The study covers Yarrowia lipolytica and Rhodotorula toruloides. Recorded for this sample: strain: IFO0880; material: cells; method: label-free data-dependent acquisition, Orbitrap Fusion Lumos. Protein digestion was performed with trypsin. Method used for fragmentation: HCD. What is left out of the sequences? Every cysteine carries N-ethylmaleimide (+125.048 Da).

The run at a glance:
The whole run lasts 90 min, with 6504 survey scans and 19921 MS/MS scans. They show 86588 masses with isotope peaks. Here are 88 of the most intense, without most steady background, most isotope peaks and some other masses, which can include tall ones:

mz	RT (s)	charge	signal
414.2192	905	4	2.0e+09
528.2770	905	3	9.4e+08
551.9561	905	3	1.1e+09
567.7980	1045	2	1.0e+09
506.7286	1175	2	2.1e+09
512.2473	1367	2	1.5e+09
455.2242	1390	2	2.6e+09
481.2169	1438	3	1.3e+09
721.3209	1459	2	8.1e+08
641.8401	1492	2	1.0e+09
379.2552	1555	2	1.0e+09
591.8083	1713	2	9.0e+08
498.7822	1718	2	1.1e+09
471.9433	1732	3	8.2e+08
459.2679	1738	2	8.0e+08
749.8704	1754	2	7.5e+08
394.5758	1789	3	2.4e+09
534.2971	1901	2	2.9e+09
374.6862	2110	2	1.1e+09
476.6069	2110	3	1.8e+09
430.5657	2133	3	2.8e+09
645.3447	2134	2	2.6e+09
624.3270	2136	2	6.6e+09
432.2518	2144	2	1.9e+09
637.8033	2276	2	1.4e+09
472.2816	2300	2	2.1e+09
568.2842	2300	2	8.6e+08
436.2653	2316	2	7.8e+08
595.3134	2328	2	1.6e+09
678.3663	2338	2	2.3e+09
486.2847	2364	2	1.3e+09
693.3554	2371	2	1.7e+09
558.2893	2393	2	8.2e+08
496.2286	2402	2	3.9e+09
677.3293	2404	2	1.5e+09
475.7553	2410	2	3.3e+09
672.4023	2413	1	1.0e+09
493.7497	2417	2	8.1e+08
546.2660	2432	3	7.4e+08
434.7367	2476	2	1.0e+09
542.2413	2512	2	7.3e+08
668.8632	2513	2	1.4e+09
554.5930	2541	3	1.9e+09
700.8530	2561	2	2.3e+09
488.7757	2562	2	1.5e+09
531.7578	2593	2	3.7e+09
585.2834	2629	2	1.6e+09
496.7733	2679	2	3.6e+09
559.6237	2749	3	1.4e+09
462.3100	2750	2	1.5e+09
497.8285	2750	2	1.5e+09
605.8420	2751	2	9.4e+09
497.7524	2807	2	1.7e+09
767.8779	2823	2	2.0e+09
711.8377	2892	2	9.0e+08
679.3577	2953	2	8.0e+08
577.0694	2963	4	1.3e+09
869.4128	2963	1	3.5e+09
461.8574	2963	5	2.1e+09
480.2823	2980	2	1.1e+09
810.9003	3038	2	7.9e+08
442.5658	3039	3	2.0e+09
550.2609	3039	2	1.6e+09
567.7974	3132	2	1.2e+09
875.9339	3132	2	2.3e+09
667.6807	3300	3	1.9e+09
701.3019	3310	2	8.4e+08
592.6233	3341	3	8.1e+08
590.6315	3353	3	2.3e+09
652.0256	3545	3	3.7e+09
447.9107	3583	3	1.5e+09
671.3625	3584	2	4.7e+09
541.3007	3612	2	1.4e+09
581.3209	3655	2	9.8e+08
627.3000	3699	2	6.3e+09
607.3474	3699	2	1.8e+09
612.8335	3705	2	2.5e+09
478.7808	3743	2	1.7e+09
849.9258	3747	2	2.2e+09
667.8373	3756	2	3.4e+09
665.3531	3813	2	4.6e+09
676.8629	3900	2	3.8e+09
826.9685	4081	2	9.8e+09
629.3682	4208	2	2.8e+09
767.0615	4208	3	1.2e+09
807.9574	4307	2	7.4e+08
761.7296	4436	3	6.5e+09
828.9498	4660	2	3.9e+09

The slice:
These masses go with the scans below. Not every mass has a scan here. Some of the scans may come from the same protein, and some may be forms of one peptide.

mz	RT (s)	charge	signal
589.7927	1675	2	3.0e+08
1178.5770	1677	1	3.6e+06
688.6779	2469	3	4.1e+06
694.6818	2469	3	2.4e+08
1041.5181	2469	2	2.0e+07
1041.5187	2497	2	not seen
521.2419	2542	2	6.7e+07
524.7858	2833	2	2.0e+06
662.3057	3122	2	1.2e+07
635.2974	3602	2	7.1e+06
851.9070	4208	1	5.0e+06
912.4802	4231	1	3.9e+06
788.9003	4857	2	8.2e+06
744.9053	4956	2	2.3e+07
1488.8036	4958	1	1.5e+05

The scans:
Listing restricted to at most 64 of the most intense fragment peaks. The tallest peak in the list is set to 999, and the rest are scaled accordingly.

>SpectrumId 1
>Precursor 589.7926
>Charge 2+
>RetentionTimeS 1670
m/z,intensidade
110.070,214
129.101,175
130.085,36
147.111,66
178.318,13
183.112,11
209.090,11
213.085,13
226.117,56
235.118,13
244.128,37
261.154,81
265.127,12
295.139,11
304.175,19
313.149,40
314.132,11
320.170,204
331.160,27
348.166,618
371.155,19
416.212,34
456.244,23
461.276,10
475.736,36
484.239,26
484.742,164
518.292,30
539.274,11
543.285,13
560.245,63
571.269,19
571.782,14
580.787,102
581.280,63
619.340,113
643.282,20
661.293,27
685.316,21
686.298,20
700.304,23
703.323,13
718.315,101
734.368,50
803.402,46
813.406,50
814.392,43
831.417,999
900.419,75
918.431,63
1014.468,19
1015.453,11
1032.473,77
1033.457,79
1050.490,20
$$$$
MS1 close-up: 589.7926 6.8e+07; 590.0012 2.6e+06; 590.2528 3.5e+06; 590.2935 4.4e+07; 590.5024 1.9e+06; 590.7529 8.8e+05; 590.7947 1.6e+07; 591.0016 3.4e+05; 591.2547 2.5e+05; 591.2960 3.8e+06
Putative peptide: [-17.0265]-QVHPDTGISNK
Match confidence: 0.99
From: Histone H2B (FGENESH: predicted gene_2.166, A0A061BI63)
Ions assigned: 110.070: imm. H, 129.101: y1-H2O, 130.085: y1-NH3, 147.111: y1, 183.112: a2, 213.085: internal-PD, 235.118: internal-HP, 244.128: y2-NH3, 261.154: y2, 314.132: internal-PDT, 320.170: a3, 331.160: y3-NH3, 348.166: b3, 371.155: internal-PDTG, 416.212: y8^2+, 461.276: y4, 475.736: y9-H2O^2+, 484.239: internal-PDTGI, 484.742: y9^2+, 518.292: y5, 560.245: b5, 571.269: internal-PDTGIS, 580.787: parent-H2O^2+, 581.280: parent-NH3^2+, 619.340: y6, 643.282: b6-H2O, 661.293: b6, 700.304: b7-H2O, 718.315: b7, 734.368: y7, 813.406: y8-H2O, 814.392: y8-NH3, 831.417: y8, 900.419: b9-H2O, 918.431: b9, 1014.468: b10-H2O, 1015.453: b10-NH3, 1032.473: b10

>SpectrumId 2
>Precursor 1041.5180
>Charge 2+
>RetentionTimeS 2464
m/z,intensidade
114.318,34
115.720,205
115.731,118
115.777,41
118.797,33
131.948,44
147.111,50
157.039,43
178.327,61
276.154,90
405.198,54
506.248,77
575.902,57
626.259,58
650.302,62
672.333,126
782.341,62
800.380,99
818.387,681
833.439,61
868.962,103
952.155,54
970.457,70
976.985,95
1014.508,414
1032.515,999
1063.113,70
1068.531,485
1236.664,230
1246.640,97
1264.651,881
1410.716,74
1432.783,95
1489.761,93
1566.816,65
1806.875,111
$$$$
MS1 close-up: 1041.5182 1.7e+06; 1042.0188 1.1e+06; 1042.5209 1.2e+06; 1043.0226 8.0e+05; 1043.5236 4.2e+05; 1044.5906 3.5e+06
Putative peptide: ESEAVRPEAVPVPAGSTEEK
Match confidence: 0.99
From: H/ACA ribonucleoprotein complex subunit CBF5 (FGENESH: predicted gene_7.403, A0A0K3CHP3)
Ions assigned: 147.111: y1, 276.154: y2, 405.198: y3, 506.248: y4, 650.302: y6, 672.333: b6, 800.380: y8-H2O, 818.387: y8, 833.439: y16^2+, 868.962: y17^2+, 976.985: y19^2+, 1014.508: y10, 1032.515: parent-H2O^2+, 1068.531: b10, 1236.664: a12, 1246.640: b12-H2O, 1264.651: b12, 1410.716: y14, 1489.761: b15, 1566.816: y15, 1806.875: b18

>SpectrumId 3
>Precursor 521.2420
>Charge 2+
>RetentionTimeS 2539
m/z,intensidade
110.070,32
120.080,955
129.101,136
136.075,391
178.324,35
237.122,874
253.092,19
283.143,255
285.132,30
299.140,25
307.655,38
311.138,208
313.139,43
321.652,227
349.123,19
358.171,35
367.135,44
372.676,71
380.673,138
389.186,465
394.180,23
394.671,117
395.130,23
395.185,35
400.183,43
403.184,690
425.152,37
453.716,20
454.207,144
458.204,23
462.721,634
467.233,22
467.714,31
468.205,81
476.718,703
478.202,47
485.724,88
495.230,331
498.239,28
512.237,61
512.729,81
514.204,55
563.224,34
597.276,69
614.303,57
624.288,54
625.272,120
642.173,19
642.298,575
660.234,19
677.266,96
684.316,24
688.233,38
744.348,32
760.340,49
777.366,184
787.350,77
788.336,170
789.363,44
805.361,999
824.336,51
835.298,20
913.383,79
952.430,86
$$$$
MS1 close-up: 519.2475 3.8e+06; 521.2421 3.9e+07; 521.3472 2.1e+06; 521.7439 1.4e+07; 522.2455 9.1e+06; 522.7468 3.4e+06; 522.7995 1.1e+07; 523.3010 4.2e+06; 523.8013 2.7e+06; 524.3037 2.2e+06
Putative peptide: KNDHFYFA
Match confidence: 0.99
From: 26S proteasome regulatory subunit 6A (RHTO0S_34e00474g, A0A061BK70)
Ions assigned: 110.070: imm. H, 120.080: imm. F, 136.075: imm. Y, 237.122: y2, 253.092: internal-DH, 283.143: internal-FY-CO, 285.132: internal-HF, 311.138: internal-FY, 313.139: b5-NH3^2+, 321.652: b5^2+, 358.171: b3, 367.135: internal-NDH, 394.180: b6-H2O^2+, 394.671: b6-NH3^2+, 400.183: y3, 403.184: b6^2+, 458.204: internal-FYF, 467.233: a4, 467.714: b7-H2O^2+, 468.205: b7-NH3^2+, 476.718: b7^2+, 478.202: b4-NH3, 495.230: b4, 512.237: parent-H2O^2+, 512.729: parent-NH3^2+, 514.204: internal-NDHF, 563.224: internal-DHFY, 614.303: a5, 624.288: b5-H2O, 625.272: b5-NH3, 642.298: b5, 684.316: y5, 777.366: a6, 787.350: b6-H2O, 788.336: b6-NH3, 805.361: b6, 913.383: y7, 952.430: b7

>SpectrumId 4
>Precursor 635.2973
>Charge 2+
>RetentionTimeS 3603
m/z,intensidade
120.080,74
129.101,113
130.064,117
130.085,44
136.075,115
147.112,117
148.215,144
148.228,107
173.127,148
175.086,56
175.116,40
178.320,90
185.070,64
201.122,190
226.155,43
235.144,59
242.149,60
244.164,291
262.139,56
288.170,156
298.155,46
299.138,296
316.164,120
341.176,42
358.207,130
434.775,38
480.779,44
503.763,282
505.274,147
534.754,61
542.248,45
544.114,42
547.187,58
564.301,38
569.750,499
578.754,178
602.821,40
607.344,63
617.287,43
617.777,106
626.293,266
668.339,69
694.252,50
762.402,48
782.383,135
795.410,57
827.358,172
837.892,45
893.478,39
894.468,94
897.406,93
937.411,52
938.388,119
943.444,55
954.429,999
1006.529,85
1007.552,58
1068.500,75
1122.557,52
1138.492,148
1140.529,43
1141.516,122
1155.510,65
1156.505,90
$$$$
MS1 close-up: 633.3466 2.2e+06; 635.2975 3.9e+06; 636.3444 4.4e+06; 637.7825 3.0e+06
Putative peptide: no peptide assigned

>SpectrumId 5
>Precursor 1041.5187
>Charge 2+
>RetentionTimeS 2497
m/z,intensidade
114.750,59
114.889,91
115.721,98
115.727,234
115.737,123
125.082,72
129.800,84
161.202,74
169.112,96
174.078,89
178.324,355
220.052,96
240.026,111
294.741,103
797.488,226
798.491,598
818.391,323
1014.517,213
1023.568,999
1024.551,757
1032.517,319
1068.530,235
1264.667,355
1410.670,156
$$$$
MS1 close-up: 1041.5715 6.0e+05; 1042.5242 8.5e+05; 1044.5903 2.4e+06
The same precursor as scan 2. Recurring here: that scan's b10, b12, y8 and y10.
Putative peptide: ESEAVRPEAVPVPAGSTEEK
Match confidence: 0.60
Competing matches: something unlisted (0.40)
From: H/ACA ribonucleoprotein complex subunit CBF5 (FGENESH: predicted gene_7.403, A0A0K3CHP3), if the peptide is right
Ions assigned: 818.391: y8, 1014.517: y10, 1032.517: parent-H2O^2+, 1068.530: b10, 1264.667: b12

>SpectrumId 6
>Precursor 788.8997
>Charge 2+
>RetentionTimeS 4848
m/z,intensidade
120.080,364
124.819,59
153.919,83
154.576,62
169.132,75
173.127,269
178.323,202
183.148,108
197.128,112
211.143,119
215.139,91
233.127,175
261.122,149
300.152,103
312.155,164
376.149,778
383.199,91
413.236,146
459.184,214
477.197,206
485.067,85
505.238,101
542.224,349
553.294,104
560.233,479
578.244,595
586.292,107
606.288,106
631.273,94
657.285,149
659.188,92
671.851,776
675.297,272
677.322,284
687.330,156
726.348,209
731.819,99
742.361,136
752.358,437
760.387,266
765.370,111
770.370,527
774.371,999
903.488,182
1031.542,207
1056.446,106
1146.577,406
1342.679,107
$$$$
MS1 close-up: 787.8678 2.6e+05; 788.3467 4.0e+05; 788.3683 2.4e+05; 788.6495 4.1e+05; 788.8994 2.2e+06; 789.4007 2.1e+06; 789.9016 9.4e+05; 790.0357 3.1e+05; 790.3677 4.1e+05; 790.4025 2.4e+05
Putative peptide: FSPVDQILATASGDR
Match confidence: 0.99
From: BY PROTMAP: gi|472586778|gb|EMS24297.1| U3 small nucleolar RNA-associated protein 13 [Rhodosporidium toruloides NP11] gi|647398191|emb|CDR41850.1| RHTO0S06e07074g1_1 [Rhodosporidium toruloides] (FGENESH: predicted gene_3.463, A0A0K3CG26)
Ions assigned: 120.080: imm. F, 312.155: internal-PVD, 505.238: y5, 553.294: internal-PVDQI, 606.288: y6, 657.285: b6-NH3, 671.851: y13^2+, 677.322: y7, 770.370: b7-NH3, 903.488: y9, 1031.542: y10, 1146.577: y11, 1342.679: y13

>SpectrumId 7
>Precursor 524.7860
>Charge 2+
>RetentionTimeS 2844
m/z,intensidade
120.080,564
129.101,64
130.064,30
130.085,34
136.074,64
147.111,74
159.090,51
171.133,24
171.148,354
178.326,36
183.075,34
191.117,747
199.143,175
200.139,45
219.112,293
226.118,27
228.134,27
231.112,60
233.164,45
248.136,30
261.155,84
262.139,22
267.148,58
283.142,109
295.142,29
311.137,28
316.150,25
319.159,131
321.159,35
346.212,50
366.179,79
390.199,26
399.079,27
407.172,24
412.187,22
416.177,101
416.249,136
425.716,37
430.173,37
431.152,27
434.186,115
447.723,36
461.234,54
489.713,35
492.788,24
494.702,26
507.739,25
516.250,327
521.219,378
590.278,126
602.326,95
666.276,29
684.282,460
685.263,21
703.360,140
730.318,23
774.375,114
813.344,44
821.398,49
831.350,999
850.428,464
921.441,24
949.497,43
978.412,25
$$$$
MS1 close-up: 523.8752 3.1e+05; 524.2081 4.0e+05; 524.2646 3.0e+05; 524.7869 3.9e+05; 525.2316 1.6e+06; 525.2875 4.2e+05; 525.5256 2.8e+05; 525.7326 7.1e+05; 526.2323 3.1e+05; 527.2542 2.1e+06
Putative peptide: VVFLEAENK
Match confidence: 0.99
From: Proteophosphoglycan ppg4 (AAT19DRAFT_11230, A0A2S9ZXL9)
Ions assigned: 120.080: imm. F, 129.101: y1-H2O, 130.085: y1-NH3, 147.111: y1, 171.148: a2, 199.143: b2, 261.155: y2, 346.212: b3, 390.199: y3, 425.716: y7^2+, 461.234: y4, 590.278: y5, 703.360: y6, 850.428: y7, 949.497: y8

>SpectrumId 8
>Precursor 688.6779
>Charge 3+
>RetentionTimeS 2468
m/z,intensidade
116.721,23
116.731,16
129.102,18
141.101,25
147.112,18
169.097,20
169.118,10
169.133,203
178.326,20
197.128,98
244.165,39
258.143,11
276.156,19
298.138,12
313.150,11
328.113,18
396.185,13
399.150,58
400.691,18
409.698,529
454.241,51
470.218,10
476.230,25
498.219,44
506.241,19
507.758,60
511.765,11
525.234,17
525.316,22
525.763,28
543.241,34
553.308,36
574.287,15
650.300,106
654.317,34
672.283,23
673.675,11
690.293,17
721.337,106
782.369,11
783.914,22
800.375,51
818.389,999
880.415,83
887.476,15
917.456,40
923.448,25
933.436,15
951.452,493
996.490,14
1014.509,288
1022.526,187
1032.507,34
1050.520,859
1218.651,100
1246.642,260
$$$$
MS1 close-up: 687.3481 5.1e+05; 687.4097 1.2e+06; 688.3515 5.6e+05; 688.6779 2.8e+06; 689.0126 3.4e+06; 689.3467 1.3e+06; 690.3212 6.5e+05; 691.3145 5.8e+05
Against scan 2, this peptide measures about 18.01 Da lighter. Shared peaks include that scan's y1, y2, y4, y6, y8 and y10. Moved by the same mass: scan 2's b6 to 654.317, b10 to 1050.520, b12 to 1246.642.
Putative peptide: [-18.0106]-ESEAVRPEAVPVPAGSTEEK
Match confidence: 0.60
Competing matches: something unlisted (0.40)
From: H/ACA ribonucleoprotein complex subunit CBF5 (FGENESH: predicted gene_7.403, A0A0K3CHP3), if the peptide is right
Ions assigned: 129.102: y1-H2O, 141.101: internal-PA-CO, 147.112: y1, 169.097: internal-PA, 169.133: internal-VP-CO, 197.128: internal-VP, 258.143: y2-H2O, 276.156: y2, 298.138: internal-PEA, 313.150: internal-PAGS, 328.113: b3, 399.150: b4, 400.691: y8-H2O^2+, 409.698: y8^2+, 454.241: internal-RPEA, 476.230: b9^2+, 498.219: b5, 506.241: y4, 507.758: y10^2+, 525.763: b10^2+, 543.241: internal-PAGSTE, 574.287: b11^2+, 650.300: y6, 654.317: b6, 721.337: y7, 783.914: y15^2+, 800.375: y8-H2O, 818.389: y8, 880.415: b8, 917.456: y9, 933.436: b9-H2O, 951.452: b9, 996.490: y10-H2O, 1014.509: y10, 1022.526: a10, 1032.507: b10-H2O, 1050.520: b10, 1218.651: a12, 1246.642: b12

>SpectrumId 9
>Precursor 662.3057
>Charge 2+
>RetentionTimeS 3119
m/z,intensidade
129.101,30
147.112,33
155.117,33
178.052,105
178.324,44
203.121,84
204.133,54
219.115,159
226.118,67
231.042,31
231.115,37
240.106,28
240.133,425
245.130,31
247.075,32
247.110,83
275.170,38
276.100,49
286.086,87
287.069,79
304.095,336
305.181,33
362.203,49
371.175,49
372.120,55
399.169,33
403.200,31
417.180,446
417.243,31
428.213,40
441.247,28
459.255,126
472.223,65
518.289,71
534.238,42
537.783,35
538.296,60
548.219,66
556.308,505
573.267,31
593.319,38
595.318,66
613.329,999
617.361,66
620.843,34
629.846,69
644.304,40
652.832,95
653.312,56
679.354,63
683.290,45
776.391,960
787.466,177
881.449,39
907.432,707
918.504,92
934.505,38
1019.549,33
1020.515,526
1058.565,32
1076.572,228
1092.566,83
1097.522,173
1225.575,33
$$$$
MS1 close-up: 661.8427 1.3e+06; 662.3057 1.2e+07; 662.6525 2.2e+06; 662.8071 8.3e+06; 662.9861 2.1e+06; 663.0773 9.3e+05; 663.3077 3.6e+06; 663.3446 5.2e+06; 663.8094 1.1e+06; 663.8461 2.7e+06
Putative peptide: GCLM[+15.9949]YGPPGTGK picked at isotope +2
Match confidence: 0.90
From: 26S proteasome regulatory subunit 6A (RHTO0S_34e00474g, A0A061BK70)
Ions assigned: 129.101: y1-H2O, 147.112: y1, 204.133: y2, 286.086: b2, 305.181: y3, 362.203: y4, 371.175: a3, 399.169: b3, 441.247: y5-H2O, 459.255: y5, 538.296: y6-H2O, 556.308: y6, 595.318: y7-H2O, 613.329: y7, 776.391: y8

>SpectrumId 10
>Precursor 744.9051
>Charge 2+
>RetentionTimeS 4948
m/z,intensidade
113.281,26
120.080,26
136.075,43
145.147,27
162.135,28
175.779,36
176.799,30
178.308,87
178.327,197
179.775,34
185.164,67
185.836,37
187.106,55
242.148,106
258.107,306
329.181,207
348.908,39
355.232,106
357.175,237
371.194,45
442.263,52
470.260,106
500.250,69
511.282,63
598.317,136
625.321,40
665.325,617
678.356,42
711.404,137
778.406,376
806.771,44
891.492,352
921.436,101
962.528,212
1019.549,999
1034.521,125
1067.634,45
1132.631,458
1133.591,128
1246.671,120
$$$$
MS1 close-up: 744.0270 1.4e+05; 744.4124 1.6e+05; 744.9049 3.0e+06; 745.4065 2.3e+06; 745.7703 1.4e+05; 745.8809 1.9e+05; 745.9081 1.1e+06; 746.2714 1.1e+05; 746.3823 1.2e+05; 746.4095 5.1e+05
Putative peptide: AADVLGALIPYTER
Match confidence: 0.99
From: BY PROTMAP: gi|472586778|gb|EMS24297.1| U3 small nucleolar RNA-associated protein 13 [Rhodosporidium toruloides NP11] gi|647398191|emb|CDR41850.1| RHTO0S06e07074g1_1 [Rhodosporidium toruloides] (FGENESH: predicted gene_3.463, A0A0K3CG26)
Ions assigned: 136.075: imm. Y, 242.148: internal-LGA, 258.107: b3, 329.181: a4, 355.232: internal-LGAL, 357.175: b4, 442.263: a5, 470.260: b5, 598.317: b7, 665.325: y5, 711.404: b8, 778.406: y6, 891.492: y7, 962.528: y8, 1019.549: y9, 1132.631: y10

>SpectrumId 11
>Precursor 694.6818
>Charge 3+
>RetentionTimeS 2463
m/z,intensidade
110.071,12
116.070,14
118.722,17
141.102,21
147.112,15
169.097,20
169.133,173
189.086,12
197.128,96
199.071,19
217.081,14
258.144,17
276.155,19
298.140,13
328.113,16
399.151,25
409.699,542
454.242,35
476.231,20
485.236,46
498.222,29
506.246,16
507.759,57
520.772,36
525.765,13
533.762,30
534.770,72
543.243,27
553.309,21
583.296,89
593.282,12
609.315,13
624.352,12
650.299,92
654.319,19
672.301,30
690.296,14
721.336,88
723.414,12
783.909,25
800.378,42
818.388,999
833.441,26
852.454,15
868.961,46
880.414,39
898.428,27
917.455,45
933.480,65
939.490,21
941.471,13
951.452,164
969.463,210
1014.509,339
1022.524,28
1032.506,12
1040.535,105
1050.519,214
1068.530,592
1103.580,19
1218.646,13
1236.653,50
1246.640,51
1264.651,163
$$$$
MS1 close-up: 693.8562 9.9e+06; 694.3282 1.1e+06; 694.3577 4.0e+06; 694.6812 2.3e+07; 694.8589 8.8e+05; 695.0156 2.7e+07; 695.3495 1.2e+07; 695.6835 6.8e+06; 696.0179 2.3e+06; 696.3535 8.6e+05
The same neutral mass as scan 2, in a different charge state and at about the same time. Recurring here: that scan's y1, y2, y4, y6, y8, y10, y16^2+ and y17^2+.
Putative peptide: ESEAVRPEAVPVPAGSTEEK
Match confidence: 0.99
From: H/ACA ribonucleoprotein complex subunit CBF5 (FGENESH: predicted gene_7.403, A0A0K3CHP3)
Ions assigned: 141.102: internal-PA-CO, 147.112: y1, 169.097: internal-PA, 169.133: internal-VP-CO, 189.086: a2, 197.128: internal-VP, 199.071: b2-H2O, 217.081: b2, 258.144: y2-H2O, 276.155: y2, 298.140: internal-PEA, 328.113: b3-H2O, 399.151: b4-H2O, 409.699: y8^2+, 454.242: internal-RPEA, 476.231: b9-H2O^2+, 485.236: b9^2+, 498.222: b5-H2O, 506.246: y4, 507.759: y10^2+, 525.765: b10-H2O^2+, 534.770: b10^2+, 543.243: internal-PAGSTE, 583.296: b11^2+, 593.282: y5, 650.299: y6, 654.319: b6-H2O, 721.336: y7, 783.909: y15^2+, 800.378: y8-H2O, 818.388: y8, 833.441: y16^2+, 868.961: y17^2+, 880.414: b8-H2O, 898.428: b8, 917.455: y9, 933.480: y18^2+, 941.471: a9, 951.452: b9-H2O, 969.463: b9, 1014.509: y10, 1040.535: a10, 1050.519: b10-H2O, 1068.530: b10, 1236.653: a12, 1246.640: b12-H2O, 1264.651: b12

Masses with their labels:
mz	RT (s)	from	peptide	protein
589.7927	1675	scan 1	[-17.0265]-QVHPDTGISNK	Histone H2B (A0A061BI63)
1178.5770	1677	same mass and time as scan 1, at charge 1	[-17.0265]-QVHPDTGISNK	Histone H2B (A0A061BI63)
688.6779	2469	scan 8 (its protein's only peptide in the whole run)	[-18.0106]-ESEAVRPEAVPVPAGSTEEK (uncertain)	H/ACA ribonucleoprotein complex subunit CBF5 (A0A0K3CHP3), if the peptide is right (rests on one peptide)
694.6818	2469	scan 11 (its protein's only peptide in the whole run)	ESEAVRPEAVPVPAGSTEEK	H/ACA ribonucleoprotein complex subunit CBF5 (A0A0K3CHP3) (rests on one peptide)
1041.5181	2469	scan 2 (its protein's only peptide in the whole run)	ESEAVRPEAVPVPAGSTEEK	H/ACA ribonucleoprotein complex subunit CBF5 (A0A0K3CHP3) (rests on one peptide)
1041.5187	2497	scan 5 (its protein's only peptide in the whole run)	ESEAVRPEAVPVPAGSTEEK (uncertain)	H/ACA ribonucleoprotein complex subunit CBF5 (A0A0K3CHP3), if the peptide is right (rests on one peptide)
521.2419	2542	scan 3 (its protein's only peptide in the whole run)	KNDHFYFA	26S proteasome regulatory subunit 6A (A0A061BK70) (rests on one peptide)
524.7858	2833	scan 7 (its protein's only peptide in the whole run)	VVFLEAENK	Proteophosphoglycan ppg4 (A0A2S9ZXL9) (rests on one peptide)
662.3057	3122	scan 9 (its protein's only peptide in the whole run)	GCLM[+15.9949]YGPPGTGK picked at isotope +2	26S proteasome regulatory subunit 6A (A0A061BK70) (rests on one peptide)
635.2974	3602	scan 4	unassigned	-
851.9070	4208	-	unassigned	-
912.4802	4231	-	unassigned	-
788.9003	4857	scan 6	FSPVDQILATASGDR	BY PROTMAP: gi|472586778|gb|EMS24297.1| U3 small nucleolar RNA-associated protein 13 [Rhodosporidium toruloides NP11] gi|647398191|emb|CDR41850.1| RHTO0S06e07074g1_1 [Rhodosporidium toruloides] (A0A0K3CG26)
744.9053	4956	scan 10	AADVLGALIPYTER	BY PROTMAP: gi|472586778|gb|EMS24297.1| U3 small nucleolar RNA-associated protein 13 [Rhodosporidium toruloides NP11] gi|647398191|emb|CDR41850.1| RHTO0S06e07074g1_1 [Rhodosporidium toruloides] (A0A0K3CG26)
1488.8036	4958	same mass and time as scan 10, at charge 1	AADVLGALIPYTER	BY PROTMAP: gi|472586778|gb|EMS24297.1| U3 small nucleolar RNA-associated protein 13 [Rhodosporidium toruloides NP11] gi|647398191|emb|CDR41850.1| RHTO0S06e07074g1_1 [Rhodosporidium toruloides] (A0A0K3CG26)

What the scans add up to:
- Scans 3 and 9: 2 peptides of 26S proteasome regulatory subunit 6A (RHTO0S_34e00474g, A0A061BK70). These scans cover residues 245-256 and 455-462 of its 462 residues.
- Scans 6 and 10: 2 peptides of BY PROTMAP: gi|472586778|gb|EMS24297.1| U3 small nucleolar RNA-associated protein 13 [Rhodosporidium toruloides NP11] gi|647398191|emb|CDR41850.1| RHTO0S06e07074g1_1 [Rhodosporidium toruloides] (FGENESH: predicted gene_3.463, A0A0K3CG26). These scans cover residues 573-587 and 857-870 of its 916 residues.